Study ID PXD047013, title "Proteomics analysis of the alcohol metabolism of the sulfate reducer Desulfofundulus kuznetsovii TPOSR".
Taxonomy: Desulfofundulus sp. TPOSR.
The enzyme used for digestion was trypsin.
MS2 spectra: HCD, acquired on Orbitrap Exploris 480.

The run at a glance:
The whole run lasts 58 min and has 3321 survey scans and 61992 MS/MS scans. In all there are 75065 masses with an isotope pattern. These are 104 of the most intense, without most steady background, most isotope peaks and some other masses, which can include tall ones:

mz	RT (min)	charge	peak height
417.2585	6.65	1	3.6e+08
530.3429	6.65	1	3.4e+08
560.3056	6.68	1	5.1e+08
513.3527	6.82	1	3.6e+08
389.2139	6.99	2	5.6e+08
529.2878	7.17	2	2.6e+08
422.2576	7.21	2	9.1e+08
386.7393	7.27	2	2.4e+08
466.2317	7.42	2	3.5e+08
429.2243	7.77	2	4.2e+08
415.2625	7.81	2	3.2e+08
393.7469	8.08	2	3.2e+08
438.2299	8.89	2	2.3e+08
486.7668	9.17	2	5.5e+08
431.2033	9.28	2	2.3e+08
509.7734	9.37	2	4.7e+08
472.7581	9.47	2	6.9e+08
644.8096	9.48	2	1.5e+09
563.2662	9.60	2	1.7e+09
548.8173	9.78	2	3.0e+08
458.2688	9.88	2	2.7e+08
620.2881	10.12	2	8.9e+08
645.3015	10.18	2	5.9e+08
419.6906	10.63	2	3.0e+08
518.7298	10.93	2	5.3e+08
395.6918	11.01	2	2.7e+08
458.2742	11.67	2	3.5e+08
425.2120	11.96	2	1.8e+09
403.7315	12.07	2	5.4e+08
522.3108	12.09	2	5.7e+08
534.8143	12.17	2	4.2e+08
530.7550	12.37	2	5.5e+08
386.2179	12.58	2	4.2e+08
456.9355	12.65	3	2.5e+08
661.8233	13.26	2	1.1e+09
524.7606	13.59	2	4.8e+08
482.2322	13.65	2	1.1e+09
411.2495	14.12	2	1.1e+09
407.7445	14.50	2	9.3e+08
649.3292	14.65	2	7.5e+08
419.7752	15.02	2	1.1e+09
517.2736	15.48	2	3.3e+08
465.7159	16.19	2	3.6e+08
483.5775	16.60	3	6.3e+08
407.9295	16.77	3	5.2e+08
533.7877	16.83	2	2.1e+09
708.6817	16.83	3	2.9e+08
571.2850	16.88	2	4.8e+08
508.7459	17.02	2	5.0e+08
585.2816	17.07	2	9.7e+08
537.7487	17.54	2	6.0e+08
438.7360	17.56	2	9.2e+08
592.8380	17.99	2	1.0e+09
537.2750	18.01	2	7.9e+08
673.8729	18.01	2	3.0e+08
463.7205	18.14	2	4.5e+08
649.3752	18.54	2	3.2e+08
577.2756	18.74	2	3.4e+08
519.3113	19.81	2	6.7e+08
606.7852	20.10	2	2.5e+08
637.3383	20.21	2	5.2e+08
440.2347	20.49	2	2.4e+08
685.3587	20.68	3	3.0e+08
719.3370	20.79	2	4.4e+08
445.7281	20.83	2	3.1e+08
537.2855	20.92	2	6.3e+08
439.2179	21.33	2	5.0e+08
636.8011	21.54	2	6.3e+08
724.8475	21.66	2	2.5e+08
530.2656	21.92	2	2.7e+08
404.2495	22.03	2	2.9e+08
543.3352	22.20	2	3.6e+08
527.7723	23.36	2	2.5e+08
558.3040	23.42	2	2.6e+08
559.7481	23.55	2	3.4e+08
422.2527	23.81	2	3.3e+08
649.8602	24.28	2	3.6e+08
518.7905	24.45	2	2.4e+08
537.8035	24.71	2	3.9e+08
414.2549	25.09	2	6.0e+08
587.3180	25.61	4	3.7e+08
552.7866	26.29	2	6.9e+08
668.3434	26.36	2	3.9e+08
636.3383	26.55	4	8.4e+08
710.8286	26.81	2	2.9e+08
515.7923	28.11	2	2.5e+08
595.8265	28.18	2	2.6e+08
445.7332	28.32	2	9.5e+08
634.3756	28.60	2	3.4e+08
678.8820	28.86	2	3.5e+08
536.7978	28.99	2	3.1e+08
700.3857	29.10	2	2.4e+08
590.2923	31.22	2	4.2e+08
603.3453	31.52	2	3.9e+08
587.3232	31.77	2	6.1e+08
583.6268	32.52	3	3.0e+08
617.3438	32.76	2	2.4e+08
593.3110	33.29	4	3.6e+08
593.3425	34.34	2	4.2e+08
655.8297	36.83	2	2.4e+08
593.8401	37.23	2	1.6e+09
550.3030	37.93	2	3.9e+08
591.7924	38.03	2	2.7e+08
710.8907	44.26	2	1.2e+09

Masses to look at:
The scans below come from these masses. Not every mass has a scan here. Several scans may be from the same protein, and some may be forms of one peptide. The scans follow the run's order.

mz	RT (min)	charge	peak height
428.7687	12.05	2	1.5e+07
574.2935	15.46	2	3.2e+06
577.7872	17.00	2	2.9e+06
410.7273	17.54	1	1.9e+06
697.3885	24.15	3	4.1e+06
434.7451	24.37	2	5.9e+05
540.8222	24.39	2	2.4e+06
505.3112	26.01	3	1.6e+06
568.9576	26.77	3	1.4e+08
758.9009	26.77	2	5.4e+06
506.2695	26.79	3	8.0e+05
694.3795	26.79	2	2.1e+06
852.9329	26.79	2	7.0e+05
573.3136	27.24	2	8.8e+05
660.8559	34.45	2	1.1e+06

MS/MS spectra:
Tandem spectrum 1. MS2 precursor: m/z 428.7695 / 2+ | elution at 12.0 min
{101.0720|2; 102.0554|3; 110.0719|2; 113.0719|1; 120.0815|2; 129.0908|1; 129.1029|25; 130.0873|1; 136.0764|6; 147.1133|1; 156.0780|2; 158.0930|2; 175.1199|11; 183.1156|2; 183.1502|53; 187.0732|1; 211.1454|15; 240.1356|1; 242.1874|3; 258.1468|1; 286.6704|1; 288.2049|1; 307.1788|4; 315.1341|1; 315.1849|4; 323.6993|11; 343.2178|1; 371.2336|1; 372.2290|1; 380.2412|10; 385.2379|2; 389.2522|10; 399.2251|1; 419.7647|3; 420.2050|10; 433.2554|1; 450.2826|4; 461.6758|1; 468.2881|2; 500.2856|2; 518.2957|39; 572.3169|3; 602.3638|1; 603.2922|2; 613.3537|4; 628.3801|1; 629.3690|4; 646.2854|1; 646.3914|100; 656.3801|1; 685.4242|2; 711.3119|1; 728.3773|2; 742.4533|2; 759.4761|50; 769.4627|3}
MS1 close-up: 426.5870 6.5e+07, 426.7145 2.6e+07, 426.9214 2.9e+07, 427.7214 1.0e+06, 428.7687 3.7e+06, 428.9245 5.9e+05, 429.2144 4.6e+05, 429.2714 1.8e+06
Labelled peaks: 102.06 -> imm. E, 158.09 -> y1-NH3, 175.12 -> y1, 183.15 -> a2, 211.15 -> b2, 240.14 -> int. KE-H2O, 242.19 -> int. LK, 258.15 -> int. KE, 288.20 -> y2, 315.18 -> y5-NH3²⁺, 323.70 -> y5²⁺, 371.23 -> int. LKE, 372.23 -> y3-NH3, 380.24 -> y6²⁺, 389.25 -> y3, 419.76 -> precursor-H2O²⁺, 468.29 -> b4, 500.29 -> y4-H2O, 518.30 -> y4, 628.38 -> y5-H2O, 629.37 -> y5-NH3, 646.39 -> y5, 742.45 -> y6-NH3, 759.48 -> y6
Peptide call: PLKETIR
Confidence: secure
Also possible: -
From: ATP synthase subunit beta (atpD, A0A1M6HP77, Desulfofundulus thermosubterraneus)

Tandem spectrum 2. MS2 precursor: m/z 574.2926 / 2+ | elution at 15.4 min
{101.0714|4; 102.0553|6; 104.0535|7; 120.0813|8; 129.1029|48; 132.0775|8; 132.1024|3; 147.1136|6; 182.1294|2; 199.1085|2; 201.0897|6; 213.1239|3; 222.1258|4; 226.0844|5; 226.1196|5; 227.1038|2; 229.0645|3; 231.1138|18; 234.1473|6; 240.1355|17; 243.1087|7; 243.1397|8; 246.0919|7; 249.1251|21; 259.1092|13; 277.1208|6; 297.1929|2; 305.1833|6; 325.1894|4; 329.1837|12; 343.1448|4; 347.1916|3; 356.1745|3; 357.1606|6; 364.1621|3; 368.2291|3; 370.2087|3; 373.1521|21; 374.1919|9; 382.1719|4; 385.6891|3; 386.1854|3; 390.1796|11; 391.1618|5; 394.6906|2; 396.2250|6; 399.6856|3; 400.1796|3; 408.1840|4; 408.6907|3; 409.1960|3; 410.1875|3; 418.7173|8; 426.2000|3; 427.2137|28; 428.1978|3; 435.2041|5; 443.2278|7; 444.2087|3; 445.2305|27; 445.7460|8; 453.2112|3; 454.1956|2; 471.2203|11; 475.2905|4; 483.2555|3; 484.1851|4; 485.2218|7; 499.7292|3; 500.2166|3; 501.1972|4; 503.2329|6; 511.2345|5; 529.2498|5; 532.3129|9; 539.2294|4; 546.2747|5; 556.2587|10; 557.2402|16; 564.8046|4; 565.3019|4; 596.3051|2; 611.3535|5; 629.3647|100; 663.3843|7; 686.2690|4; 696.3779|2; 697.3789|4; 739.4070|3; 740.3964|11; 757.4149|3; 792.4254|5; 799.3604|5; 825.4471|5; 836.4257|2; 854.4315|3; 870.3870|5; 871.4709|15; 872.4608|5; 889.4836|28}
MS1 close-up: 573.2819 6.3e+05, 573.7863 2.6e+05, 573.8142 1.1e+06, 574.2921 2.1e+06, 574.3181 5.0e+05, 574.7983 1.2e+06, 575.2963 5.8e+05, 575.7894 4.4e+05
Labelled peaks: 101.07 -> imm. Q, 102.06 -> a1, 120.08 -> imm. F, 129.10 -> y1-H2O, 147.11 -> y1, 234.15 -> y2, 249.13 -> a2, 259.11 -> b2-H2O, 277.12 -> b2, 305.18 -> y3, 325.19 -> int. PGGL, 329.18 -> int. GLAS, 370.21 -> y8-H2O²⁺, 373.15 -> b3-H2O, 390.18 -> int. FNQ, 391.16 -> b3, 396.23 -> int. PGGLA, 475.29 -> y5, 483.26 -> int. PGGLAS, 532.31 -> y6, 611.35 -> y7-H2O, 629.36 -> y7, 739.41 -> y8-H2O, 740.40 -> y8-NH3, 757.41 -> y8, 854.43 -> y9-NH3, 871.47 -> y9
Peptide call: EFNQPGGLASK
Confidence: secure
Also possible: -
From: Putrescine aminotransferase (SAMN02745219_02967, A0A1M6KTR8, Desulfofundulus thermosubterraneus)

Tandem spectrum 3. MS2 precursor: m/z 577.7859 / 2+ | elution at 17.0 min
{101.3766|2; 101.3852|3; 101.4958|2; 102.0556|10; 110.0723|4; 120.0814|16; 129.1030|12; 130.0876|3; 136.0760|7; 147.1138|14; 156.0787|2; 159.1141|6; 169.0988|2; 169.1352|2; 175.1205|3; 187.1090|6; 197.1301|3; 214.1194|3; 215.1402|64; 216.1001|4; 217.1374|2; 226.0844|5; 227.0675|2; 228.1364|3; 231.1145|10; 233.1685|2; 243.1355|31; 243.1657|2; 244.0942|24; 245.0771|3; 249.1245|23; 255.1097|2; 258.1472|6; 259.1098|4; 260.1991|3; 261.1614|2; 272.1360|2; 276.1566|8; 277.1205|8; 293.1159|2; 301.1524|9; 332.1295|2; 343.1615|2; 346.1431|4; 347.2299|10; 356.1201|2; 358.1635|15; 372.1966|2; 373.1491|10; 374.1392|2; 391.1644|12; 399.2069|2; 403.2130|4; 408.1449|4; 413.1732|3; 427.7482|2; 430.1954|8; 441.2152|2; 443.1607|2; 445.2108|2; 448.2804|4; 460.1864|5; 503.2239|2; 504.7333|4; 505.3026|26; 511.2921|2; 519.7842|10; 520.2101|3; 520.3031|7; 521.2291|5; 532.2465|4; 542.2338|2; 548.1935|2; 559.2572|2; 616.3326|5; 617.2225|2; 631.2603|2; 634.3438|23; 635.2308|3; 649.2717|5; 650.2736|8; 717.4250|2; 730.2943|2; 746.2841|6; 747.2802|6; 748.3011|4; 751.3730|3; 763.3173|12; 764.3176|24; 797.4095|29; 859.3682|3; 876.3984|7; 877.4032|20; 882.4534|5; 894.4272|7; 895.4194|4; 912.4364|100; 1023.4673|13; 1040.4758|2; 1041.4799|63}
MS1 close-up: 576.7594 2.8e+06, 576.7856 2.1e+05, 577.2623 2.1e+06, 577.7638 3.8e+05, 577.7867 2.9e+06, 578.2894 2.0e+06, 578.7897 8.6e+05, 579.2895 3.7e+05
Labelled peaks: 102.06 -> imm. E, 129.10 -> y1-H2O, 130.09 -> y1-NH3, 136.08 -> imm. Y, 147.11 -> y1, 215.14 -> a2, 227.07 -> int. ED-H2O, 243.14 -> b2, 245.08 -> int. ED, 260.20 -> y2, 293.12 -> int. YE, 347.23 -> y3, 358.16 -> b3, 399.21 -> y7²⁺, 408.14 -> int. EDY, 448.28 -> y4, 505.30 -> y5, 521.23 -> b4, 616.33 -> y6-H2O, 634.34 -> y6, 650.27 -> b5, 797.41 -> y7, 894.43 -> y8-H2O, 895.42 -> y8-NH3, 912.44 -> y8, 1023.47 -> y9-H2O, 1041.48 -> y9
Peptide call: IEDYEGTSLK
Confidence: secure
Also possible: -
From: Iron-sulfur cluster carrier protein (SAMN02745219_03435, A0A1M6MHC4, Desulfofundulus thermosubterraneus)

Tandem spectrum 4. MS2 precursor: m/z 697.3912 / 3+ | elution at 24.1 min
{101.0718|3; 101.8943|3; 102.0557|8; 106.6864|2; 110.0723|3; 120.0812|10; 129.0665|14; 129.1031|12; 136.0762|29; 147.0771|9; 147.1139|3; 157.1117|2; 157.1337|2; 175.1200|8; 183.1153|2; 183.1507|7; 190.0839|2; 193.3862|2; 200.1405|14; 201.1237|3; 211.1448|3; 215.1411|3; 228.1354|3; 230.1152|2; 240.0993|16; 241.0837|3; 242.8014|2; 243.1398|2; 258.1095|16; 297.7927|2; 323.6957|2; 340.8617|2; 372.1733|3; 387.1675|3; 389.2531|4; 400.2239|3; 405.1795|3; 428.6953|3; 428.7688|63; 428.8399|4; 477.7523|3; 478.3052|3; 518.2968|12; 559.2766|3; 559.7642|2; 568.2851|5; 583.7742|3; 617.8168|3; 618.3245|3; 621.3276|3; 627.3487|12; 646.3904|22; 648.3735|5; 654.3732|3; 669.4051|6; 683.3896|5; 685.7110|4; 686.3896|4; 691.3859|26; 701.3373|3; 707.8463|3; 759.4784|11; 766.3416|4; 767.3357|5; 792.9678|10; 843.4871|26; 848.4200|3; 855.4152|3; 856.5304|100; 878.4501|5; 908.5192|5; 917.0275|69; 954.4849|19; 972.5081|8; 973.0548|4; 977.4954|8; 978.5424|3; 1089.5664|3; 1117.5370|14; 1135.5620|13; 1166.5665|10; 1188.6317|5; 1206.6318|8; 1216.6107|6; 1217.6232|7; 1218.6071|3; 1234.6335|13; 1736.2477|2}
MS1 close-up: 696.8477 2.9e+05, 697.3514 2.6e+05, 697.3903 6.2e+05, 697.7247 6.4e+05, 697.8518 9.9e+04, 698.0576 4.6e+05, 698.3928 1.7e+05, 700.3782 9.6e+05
Relative to scan 1, this peptide measures about 1233.63 Da heavier. Recurring here: that scan's y1, y3, y4, y5, y5²⁺ and y6.
Labelled peaks: 101.07 -> imm. Q, 102.06 -> a1, 120.08 -> imm. F, 136.08 -> imm. Y, 175.12 -> y1, 183.15 -> int. PL-CO, 211.14 -> int. PL, 215.14 -> int. TI, 230.12 -> a2, 240.10 -> b2-H2O, 241.08 -> b2-NH3, 258.11 -> b2, 323.70 -> y5²⁺, 387.17 -> b3-H2O, 389.25 -> y3, 405.18 -> b3, 428.77 -> y7²⁺, 477.75 -> b9-H2O²⁺, 478.31 -> y8²⁺, 518.30 -> y4, 559.28 -> b10-H2O²⁺, 559.76 -> b10-NH3²⁺, 568.29 -> b10²⁺, 617.82 -> b11²⁺, 646.39 -> y5, 654.37 -> y17³⁺, 691.39 -> precursor-H2O³⁺, 701.34 -> b6-H2O, 759.48 -> y6, 792.97 -> y14²⁺, 843.49 -> y15²⁺, 855.42 -> b8-H2O, 856.53 -> y7, 908.52 -> y16-NH3²⁺, 917.03 -> y16²⁺, 954.48 -> b9-H2O, 972.51 -> b9, 1117.54 -> b10-H2O, 1135.56 -> b10, 1206.63 -> a11, 1216.61 -> b11-H2O, 1217.62 -> b11-H2O M+1, 1234.63 -> b11
Peptide call: EQFTGRPGVYVPLKETIR
Confidence: secure
Also possible: -
From: ATP synthase subunit beta (atpD, A0A1M6HP77, Desulfofundulus thermosubterraneus)

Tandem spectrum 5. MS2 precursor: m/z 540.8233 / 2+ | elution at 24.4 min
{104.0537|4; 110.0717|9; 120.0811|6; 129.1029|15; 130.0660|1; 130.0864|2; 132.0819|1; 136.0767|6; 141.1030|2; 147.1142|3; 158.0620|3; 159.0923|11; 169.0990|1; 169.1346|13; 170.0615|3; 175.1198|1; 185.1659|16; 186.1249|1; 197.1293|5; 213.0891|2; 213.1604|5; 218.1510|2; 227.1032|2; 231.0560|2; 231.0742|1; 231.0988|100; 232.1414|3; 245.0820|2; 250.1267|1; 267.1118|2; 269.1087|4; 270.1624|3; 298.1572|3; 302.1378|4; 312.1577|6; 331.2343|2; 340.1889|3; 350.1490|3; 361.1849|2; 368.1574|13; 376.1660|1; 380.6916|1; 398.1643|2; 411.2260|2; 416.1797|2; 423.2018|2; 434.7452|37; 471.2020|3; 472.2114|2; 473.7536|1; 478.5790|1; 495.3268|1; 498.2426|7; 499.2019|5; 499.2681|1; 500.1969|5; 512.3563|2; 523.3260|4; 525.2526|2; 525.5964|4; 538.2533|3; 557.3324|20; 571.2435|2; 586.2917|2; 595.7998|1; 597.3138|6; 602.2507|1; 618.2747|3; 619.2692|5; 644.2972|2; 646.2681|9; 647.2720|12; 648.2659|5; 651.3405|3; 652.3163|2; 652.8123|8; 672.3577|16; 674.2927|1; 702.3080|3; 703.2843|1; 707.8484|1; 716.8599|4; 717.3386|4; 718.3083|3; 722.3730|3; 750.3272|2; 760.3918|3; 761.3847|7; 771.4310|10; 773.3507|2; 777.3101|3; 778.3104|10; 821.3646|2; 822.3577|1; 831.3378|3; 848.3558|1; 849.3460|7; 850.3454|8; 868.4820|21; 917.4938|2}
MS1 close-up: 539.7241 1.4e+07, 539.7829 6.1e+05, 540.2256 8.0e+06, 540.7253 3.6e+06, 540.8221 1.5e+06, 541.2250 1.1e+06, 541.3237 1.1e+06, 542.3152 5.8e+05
Labelled peaks: 129.10 -> y1-H2O, 130.09 -> y1-NH3, 147.11 -> y1, 185.17 -> a2, 213.16 -> b2, 218.15 -> y2, 270.16 -> y5-H2O²⁺, 312.16 -> int. PVD, 331.23 -> y3, 340.19 -> int. PEL, 411.23 -> int. PELA, 434.75 -> y8²⁺, 538.25 -> int. PVDPE, 557.33 -> y5, 651.34 -> int. PVDPEL, 672.36 -> y6, 771.43 -> y7, 868.48 -> y8
Peptide call: VLPVDPELAK
Confidence: secure
Also possible: -
From: Iron-sulfur cluster carrier protein (SAMN02745219_03435, A0A1M6MHC4, Desulfofundulus thermosubterraneus)

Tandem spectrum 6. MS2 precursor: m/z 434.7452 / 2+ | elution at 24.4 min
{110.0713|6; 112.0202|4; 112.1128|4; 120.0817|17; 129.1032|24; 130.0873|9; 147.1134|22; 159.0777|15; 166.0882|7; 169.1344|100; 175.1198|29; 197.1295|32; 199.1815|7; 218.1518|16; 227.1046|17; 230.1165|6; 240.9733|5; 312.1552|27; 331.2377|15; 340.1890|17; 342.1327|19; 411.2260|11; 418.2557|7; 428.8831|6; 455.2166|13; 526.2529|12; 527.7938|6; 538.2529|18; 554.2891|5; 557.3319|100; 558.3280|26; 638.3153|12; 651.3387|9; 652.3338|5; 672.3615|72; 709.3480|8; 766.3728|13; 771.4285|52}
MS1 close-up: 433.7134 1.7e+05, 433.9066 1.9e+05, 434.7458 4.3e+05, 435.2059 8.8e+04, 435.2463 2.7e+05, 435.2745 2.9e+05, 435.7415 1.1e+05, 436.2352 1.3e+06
Relative to scan 5, this peptide measures about 212.16 Da lighter. The two peak together, so the shorter may have broken off the longer in the ion source. Recurring here: that scan's y1, y2, y3, y5, y6 and y7.
Labelled peaks: 129.10 -> y1-H2O, 130.09 -> y1-NH3, 147.11 -> y1, 169.13 -> a2, 197.13 -> b2, 218.15 -> y2, 227.10 -> int. PE, 312.16 -> b3, 331.24 -> y3, 340.19 -> int. PEL, 342.13 -> int. DPE, 411.23 -> int. PELA, 455.22 -> int. DPEL, 538.25 -> b5, 557.33 -> y5, 651.34 -> b6, 672.36 -> y6, 771.43 -> y7
Peptide call: PVDPELAK
Confidence: secure
Also possible: -
From: Iron-sulfur cluster carrier protein (SAMN02745219_03435, A0A1M6MHC4, Desulfofundulus thermosubterraneus)

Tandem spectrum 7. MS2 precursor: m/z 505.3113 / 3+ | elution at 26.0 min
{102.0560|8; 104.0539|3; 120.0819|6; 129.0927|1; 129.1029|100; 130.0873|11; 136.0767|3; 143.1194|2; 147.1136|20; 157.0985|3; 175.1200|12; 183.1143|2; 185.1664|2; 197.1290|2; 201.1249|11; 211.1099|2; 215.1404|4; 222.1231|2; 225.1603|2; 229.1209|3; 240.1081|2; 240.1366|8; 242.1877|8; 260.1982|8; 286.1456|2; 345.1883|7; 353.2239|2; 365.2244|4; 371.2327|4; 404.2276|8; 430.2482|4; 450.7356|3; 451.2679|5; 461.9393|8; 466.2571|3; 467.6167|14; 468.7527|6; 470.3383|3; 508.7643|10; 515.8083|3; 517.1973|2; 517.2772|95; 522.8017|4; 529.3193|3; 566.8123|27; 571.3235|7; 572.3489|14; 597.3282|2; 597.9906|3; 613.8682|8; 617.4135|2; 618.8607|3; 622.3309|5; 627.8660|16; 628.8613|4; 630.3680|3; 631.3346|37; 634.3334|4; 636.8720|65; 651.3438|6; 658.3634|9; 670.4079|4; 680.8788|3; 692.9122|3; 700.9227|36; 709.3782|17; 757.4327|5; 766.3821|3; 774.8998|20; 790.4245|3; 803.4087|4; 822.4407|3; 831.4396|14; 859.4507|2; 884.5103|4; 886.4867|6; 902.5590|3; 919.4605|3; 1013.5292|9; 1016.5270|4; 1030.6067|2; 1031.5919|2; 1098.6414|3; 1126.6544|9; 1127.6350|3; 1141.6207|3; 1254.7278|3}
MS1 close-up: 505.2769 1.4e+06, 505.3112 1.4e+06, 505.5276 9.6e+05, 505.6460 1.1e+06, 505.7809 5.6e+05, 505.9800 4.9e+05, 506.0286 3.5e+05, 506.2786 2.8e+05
Labelled peaks: 102.06 -> imm. E, 120.08 -> imm. F, 129.10 -> y1-H2O, 130.09 -> y1-NH3, 147.11 -> y1, 225.16 -> b2-NH3, 242.19 -> b2, 260.20 -> y2, 353.22 -> b3-H2O, 371.23 -> b3, 467.62 -> y11³⁺, 470.34 -> y4, 515.81 -> y8²⁺, 522.80 -> b8²⁺, 571.32 -> b9²⁺, 572.35 -> y9²⁺, 617.41 -> y5, 618.86 -> b10-H2O²⁺, 627.87 -> b10²⁺, 636.87 -> y10²⁺, 700.92 -> y11²⁺, 902.56 -> y7, 1030.61 -> y8, 1126.65 -> y9-NH3, 1141.62 -> b9, 1254.73 -> b10
Peptide call: LKELQERFPLLK
Confidence: secure
Also possible: -
From: Putrescine aminotransferase (SAMN02745219_02967, A0A1M6KTR8, Desulfofundulus thermosubterraneus)

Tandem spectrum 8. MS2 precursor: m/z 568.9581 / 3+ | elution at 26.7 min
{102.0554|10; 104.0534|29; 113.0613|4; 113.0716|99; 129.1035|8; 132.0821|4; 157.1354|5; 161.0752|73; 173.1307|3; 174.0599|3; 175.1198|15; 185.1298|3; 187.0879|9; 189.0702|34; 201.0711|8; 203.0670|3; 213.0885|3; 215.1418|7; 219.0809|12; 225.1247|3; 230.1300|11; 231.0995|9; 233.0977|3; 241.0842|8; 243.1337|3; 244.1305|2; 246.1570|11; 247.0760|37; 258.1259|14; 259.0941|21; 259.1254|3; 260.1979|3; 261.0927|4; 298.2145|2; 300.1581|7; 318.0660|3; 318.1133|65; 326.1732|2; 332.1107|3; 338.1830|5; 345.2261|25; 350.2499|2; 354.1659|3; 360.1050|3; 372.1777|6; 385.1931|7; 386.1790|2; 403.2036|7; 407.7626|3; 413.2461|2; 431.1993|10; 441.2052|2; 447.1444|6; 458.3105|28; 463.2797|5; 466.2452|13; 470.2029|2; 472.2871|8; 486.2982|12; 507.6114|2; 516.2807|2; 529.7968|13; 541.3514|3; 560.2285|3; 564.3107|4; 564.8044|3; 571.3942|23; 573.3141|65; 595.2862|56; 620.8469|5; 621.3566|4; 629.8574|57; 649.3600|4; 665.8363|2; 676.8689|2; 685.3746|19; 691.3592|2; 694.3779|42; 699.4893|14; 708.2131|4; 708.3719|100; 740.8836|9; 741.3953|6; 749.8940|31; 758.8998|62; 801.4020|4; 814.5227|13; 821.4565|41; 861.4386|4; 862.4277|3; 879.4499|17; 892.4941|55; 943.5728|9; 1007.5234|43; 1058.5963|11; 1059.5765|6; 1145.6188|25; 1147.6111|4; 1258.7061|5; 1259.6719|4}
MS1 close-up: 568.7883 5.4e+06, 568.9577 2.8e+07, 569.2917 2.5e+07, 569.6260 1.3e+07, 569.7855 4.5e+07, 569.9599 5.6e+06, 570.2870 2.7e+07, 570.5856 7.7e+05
Labelled peaks: 102.06 -> imm. E, 104.05 -> imm. M, 161.08 -> a2, 175.12 -> y1, 189.07 -> b2, 203.07 -> int. SD, 215.14 -> int. EL-CO, 225.12 -> int. EL-H2O, 231.10 -> int. EE-CO, 233.10 -> int. ME-CO, 241.08 -> int. EE-H2O, 243.13 -> int. EL, 244.13 -> int. DK, 246.16 -> y2, 259.09 -> int. EE, 261.09 -> int. ME, 318.11 -> b3, 332.11 -> int. SDE, 345.23 -> y3, 350.25 -> y6²⁺, 354.17 -> int. EEL-H2O, 360.11 -> int. DED, 372.18 -> int. EEL, 407.76 -> y7²⁺, 458.31 -> y4, 463.28 -> y8-H2O²⁺, 472.29 -> y8²⁺, 529.80 -> y9²⁺, 564.31 -> y10-H2O²⁺, 564.80 -> y10-NH3²⁺, 571.39 -> y5, 573.31 -> y10²⁺, 620.85 -> y11-H2O²⁺, 629.86 -> y11²⁺, 685.37 -> y12-H2O²⁺, 694.38 -> y12²⁺, 699.49 -> y6, 749.89 -> y13-H2O²⁺, 758.90 -> y13²⁺, 814.52 -> y7, 1058.60 -> y9, 1145.62 -> y10, 1258.71 -> y11
Peptide call: GMEELSDEDKLIVAR
Confidence: secure
Also possible: -
From: ATP synthase subunit beta (atpD, A0A1M6HP77, Desulfofundulus thermosubterraneus)

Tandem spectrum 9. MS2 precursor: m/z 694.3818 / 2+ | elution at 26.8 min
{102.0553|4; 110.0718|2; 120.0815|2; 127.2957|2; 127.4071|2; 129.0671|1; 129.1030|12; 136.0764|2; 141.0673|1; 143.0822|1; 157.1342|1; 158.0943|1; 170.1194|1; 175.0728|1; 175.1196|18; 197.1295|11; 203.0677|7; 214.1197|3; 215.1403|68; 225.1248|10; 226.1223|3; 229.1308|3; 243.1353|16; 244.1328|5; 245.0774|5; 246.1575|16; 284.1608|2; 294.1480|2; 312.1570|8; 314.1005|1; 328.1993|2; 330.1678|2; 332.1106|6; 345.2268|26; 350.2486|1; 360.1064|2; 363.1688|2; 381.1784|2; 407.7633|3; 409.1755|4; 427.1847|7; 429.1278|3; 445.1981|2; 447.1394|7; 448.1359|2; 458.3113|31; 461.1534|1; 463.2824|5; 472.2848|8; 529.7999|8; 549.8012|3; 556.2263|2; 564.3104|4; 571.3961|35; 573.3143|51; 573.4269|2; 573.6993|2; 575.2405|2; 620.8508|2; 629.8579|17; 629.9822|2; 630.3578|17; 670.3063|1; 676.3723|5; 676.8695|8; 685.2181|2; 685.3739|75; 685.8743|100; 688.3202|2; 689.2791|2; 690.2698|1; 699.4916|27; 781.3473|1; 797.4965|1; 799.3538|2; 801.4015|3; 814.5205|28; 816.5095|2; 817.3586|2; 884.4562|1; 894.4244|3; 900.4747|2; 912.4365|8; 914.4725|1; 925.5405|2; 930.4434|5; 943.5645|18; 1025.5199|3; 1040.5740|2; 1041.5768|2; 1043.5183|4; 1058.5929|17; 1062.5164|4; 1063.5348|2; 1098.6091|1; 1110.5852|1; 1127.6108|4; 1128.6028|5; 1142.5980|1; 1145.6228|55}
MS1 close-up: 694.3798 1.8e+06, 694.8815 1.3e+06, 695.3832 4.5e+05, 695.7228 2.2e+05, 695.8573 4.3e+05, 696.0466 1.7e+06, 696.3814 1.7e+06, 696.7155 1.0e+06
Relative to scan 8, the neutral mass is about 317.10 Da lighter. The two peak together, so the shorter may have broken off the longer in the ion source. Recurring here: that scan's y7, y7²⁺, y8²⁺, y9, y9²⁺, y10, y10²⁺ and y11²⁺.
Labelled peaks: 102.06 -> a1, 158.09 -> y1-NH3, 175.07 -> int. SD-CO, 175.12 -> y1, 203.07 -> int. SD, 215.14 -> a2, 225.12 -> b2-H2O, 229.13 -> y2-NH3, 243.14 -> b2, 244.13 -> int. DK, 245.08 -> int. DE, 246.16 -> y2, 312.16 -> b3-H2O, 314.10 -> int. SDE-H2O, 328.20 -> y3-NH3, 330.17 -> b3, 332.11 -> int. SDE, 345.23 -> y3, 350.25 -> y6²⁺, 360.11 -> int. DED, 407.76 -> y7²⁺, 427.18 -> b4-H2O, 445.20 -> b4, 447.14 -> int. SDED, 458.31 -> y4, 463.28 -> y8-H2O²⁺, 472.28 -> y8²⁺, 529.80 -> y9²⁺, 556.23 -> b5-H2O, 564.31 -> y10-H2O²⁺, 571.40 -> y5, 573.31 -> y10²⁺, 620.85 -> y11-H2O²⁺, 629.86 -> y11²⁺, 630.36 -> y11²⁺ M+1, 685.37 -> precursor-H2O²⁺, 685.87 -> precursor-H2O²⁺ M+1, 699.49 -> y6, 797.50 -> y7-NH3, 799.35 -> b7-H2O, 814.52 -> y7, 817.36 -> b7, 912.44 -> b8-H2O, 930.44 -> b8, 943.56 -> y8, 1025.52 -> b9-H2O, 1040.57 -> y9-H2O, 1041.58 -> y9-H2O M+1, 1058.59 -> y9, 1127.61 -> y10-H2O, 1128.60 -> y10-NH3, 1142.60 -> b10, 1145.62 -> y10
Peptide call: ELSDEDKLIVAR
Confidence: secure
Also possible: -
From: ATP synthase subunit beta (atpD, A0A1M6HP77, Desulfofundulus thermosubterraneus)

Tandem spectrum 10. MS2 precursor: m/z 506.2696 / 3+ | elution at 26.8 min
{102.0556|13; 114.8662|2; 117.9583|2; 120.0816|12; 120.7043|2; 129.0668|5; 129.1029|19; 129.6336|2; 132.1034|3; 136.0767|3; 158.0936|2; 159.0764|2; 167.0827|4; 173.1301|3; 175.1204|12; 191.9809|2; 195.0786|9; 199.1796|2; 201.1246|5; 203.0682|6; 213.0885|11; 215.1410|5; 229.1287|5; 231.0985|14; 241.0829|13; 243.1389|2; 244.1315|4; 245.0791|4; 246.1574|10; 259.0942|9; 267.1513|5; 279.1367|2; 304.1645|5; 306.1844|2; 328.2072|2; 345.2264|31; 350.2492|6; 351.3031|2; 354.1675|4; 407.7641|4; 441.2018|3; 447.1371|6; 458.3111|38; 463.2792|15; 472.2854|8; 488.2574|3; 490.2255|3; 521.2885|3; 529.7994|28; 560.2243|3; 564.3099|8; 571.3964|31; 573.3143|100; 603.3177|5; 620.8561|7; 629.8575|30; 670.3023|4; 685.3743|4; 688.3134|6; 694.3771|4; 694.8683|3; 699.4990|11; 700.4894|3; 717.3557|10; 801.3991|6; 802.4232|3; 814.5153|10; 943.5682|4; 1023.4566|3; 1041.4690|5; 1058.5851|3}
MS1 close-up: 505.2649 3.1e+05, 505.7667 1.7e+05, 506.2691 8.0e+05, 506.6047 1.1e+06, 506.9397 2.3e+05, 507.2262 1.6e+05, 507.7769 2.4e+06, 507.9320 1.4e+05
Against scan 9, the neutral mass is about 129.04 Da heavier. The two peak together, so the shorter may have broken off the longer in the ion source. Recurring here: scan 9's y7, y7²⁺, y8, y8²⁺, y9, y9²⁺, y10²⁺ and y11²⁺.
Labelled peaks: 102.06 -> a1, 158.09 -> y1-NH3, 173.13 -> int. LS-CO, 175.12 -> y1, 201.12 -> int. LS, 203.07 -> int. SD, 229.13 -> y2-NH3, 231.10 -> a2, 241.08 -> b2-H2O, 244.13 -> int. DK, 245.08 -> int. DE, 246.16 -> y2, 259.09 -> b2, 345.23 -> y3, 350.25 -> y6²⁺, 354.17 -> b3-H2O, 407.76 -> y7²⁺, 441.20 -> b4-H2O, 447.14 -> int. SDED, 458.31 -> y4, 463.28 -> y8-H2O²⁺, 472.29 -> y8²⁺, 521.29 -> y9-NH3²⁺, 529.80 -> y9²⁺, 564.31 -> y10-H2O²⁺, 571.40 -> y5, 573.31 -> y10²⁺, 620.86 -> y11-H2O²⁺, 629.86 -> y11²⁺, 685.37 -> y12-H2O²⁺, 694.38 -> y12²⁺, 814.52 -> y7, 943.57 -> y8, 1058.59 -> y9
Peptide call: EELSDEDKLIVAR
Confidence: secure
Also possible: -
From: ATP synthase subunit beta (atpD, A0A1M6HP77, Desulfofundulus thermosubterraneus)

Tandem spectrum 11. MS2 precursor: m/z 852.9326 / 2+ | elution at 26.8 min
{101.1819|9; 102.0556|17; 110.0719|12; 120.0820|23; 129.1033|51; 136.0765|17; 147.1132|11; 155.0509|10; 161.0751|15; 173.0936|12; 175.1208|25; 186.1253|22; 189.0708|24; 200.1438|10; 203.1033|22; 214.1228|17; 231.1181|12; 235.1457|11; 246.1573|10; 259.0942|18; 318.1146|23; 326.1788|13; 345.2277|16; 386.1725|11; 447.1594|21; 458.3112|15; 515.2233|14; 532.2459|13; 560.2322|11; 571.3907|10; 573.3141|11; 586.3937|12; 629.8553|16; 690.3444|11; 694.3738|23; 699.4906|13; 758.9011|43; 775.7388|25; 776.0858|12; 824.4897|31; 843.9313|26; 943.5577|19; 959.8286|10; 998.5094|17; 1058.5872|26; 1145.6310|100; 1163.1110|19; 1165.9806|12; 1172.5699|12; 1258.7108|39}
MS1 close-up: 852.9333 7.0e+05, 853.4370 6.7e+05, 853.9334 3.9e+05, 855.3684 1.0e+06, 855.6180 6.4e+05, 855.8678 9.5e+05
Same neutral mass as scan 8, at another charge and at about the same time. The peaks in common include scan 8's y6, y9, y10, y10²⁺, y11, y11²⁺, y12²⁺ and y13²⁺.
Labelled peaks: 102.06 -> imm. E, 161.08 -> a2, 175.12 -> y1, 189.07 -> b2, 246.16 -> y2, 259.09 -> int. EE, 318.11 -> b3, 345.23 -> y3, 447.16 -> b4, 458.31 -> y4, 532.25 -> a5, 560.23 -> b5, 571.39 -> y5, 573.31 -> y10²⁺, 629.86 -> y11²⁺, 694.37 -> y12²⁺, 699.49 -> y6, 758.90 -> y13²⁺, 843.93 -> precursor-H2O²⁺, 943.56 -> y8, 1058.59 -> y9, 1145.63 -> y10, 1258.71 -> y11
Peptide call: GMEELSDEDKLIVAR
Confidence: secure
Also possible: -
From: ATP synthase subunit beta (atpD, A0A1M6HP77, Desulfofundulus thermosubterraneus)

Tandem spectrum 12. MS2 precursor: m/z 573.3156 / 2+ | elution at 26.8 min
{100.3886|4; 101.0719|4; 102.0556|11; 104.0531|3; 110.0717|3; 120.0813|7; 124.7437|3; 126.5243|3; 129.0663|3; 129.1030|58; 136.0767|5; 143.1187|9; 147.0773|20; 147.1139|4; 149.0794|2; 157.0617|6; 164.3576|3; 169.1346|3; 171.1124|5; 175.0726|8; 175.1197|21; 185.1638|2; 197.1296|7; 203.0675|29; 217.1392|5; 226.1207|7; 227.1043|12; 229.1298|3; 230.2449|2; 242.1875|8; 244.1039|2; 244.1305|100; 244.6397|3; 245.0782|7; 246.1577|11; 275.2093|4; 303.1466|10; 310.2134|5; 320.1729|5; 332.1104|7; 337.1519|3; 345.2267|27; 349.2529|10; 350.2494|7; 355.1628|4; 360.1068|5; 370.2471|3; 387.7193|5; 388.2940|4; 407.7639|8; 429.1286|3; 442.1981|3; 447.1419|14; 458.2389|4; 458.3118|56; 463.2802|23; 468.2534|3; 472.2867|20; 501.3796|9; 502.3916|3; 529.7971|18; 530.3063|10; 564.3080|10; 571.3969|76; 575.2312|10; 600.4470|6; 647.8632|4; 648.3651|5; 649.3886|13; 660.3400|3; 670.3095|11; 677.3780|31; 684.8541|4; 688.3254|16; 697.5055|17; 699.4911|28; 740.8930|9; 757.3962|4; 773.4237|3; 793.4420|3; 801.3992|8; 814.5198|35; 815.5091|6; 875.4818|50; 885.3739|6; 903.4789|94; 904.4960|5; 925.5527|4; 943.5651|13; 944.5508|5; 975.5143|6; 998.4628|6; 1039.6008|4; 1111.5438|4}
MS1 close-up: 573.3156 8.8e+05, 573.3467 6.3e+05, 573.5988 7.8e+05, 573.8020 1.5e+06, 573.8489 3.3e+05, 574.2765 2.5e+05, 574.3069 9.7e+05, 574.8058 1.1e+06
Compared with scan 9, this peptide measures about 242.13 Da lighter. Recurring here: scan 9's y5, y6, y6²⁺, y7, y7²⁺, y8, y8²⁺ and y9²⁺. Shifted by that mass: that scan's b4 to 203.07 (b2 here), b7 to 575.23 (b5 here), b8 to 688.33 (b6 here).
Labelled peaks: 102.06 -> imm. E, 143.12 -> int. VA-CO, 171.11 -> int. VA, 175.07 -> a2, 175.12 -> y1, 203.07 -> b2, 229.13 -> y2-NH3, 242.19 -> int. KL, 244.13 -> int. DK, 245.08 -> int. DE, 246.16 -> y2, 332.11 -> b3, 345.23 -> y3, 350.25 -> y6²⁺, 360.11 -> int. DED, 407.76 -> y7²⁺, 429.13 -> b4-H2O, 447.14 -> b4, 458.31 -> y4, 463.28 -> y8-H2O²⁺, 472.29 -> y8²⁺, 529.80 -> y9²⁺, 564.31 -> precursor-H2O²⁺, 571.40 -> y5, 575.23 -> b5, 670.31 -> b6-H2O, 688.33 -> b6, 699.49 -> y6, 801.40 -> b7, 814.52 -> y7, 925.55 -> y8-H2O, 943.57 -> y8
Peptide call: SDEDKLIVAR
Confidence: secure
Also possible: -
From: ATP synthase subunit beta (atpD, A0A1M6HP77, Desulfofundulus thermosubterraneus)

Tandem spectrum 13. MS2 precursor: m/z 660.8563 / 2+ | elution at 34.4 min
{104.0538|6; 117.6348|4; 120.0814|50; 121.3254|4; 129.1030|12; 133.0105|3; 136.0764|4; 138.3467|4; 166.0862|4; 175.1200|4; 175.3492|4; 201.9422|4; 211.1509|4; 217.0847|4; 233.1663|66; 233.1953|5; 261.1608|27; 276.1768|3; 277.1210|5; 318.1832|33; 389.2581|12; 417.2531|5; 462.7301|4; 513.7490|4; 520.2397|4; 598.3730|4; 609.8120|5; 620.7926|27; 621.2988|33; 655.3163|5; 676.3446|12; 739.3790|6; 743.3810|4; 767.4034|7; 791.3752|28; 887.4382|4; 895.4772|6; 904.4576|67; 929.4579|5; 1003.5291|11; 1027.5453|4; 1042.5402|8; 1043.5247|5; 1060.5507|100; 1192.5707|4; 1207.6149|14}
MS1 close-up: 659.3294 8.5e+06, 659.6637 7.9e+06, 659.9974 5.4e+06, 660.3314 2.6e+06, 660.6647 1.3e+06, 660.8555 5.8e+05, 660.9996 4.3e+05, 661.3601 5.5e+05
Labelled peaks: 120.08 -> imm. F, 166.09 -> y1, 233.17 -> a2, 261.16 -> b2, 277.12 -> y2-NH3, 318.18 -> b3, 389.26 -> a4, 417.25 -> b4, 520.24 -> y4, 676.34 -> y5, 791.38 -> y6, 887.44 -> y7-NH3, 904.46 -> y7, 1003.53 -> y8, 1027.55 -> b9, 1042.54 -> y9-H2O, 1043.52 -> y9-NH3, 1060.55 -> y9, 1207.61 -> y10
Peptide call: IFGVLDRPEQF
Confidence: uncertain
Also possible: IFGLVDRPEQF (outside chance)

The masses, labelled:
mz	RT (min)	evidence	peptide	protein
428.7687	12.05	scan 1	PLKETIR	atpD
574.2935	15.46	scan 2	EFNQPGGLASK	Putrescine aminotransferase (A0A1M6KTR8)
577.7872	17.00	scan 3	IEDYEGTSLK	Iron-sulfur cluster carrier protein (A0A1M6MHC4)
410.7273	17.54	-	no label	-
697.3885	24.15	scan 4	EQFTGRPGVYVPLKETIR	atpD
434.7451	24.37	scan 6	PVDPELAK	Iron-sulfur cluster carrier protein (A0A1M6MHC4)
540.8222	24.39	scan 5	VLPVDPELAK	Iron-sulfur cluster carrier protein (A0A1M6MHC4)
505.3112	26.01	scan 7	LKELQERFPLLK	Putrescine aminotransferase (A0A1M6KTR8)
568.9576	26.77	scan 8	GMEELSDEDKLIVAR	atpD
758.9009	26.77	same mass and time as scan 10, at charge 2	EELSDEDKLIVAR	atpD
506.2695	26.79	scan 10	EELSDEDKLIVAR	atpD
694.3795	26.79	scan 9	ELSDEDKLIVAR	atpD
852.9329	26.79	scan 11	GMEELSDEDKLIVAR	atpD
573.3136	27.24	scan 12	SDEDKLIVAR	atpD
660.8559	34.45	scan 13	IFGVLDRPEQF (uncertain)	-

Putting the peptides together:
- Scans 1, 4, 8, 9, 10, 11 and 12: 6 peptides of ATP synthase subunit beta (atpD, A0A1M6HP77, Desulfofundulus thermosubterraneus). These scans cover residues 381-395 and 411-428 of its 467 residues.
- Scans 2 and 7: 2 peptides of Putrescine aminotransferase (SAMN02745219_02967, A0A1M6KTR8, Desulfofundulus thermosubterraneus). These scans cover residues 350-361 and 373-383 of its 472 residues.
- Scans 3, 5 and 6: 3 peptides of Iron-sulfur cluster carrier protein (SAMN02745219_03435, A0A1M6MHC4, Desulfofundulus thermosubterraneus). These scans cover residues 242-251 and 258-267 of its 283 residues.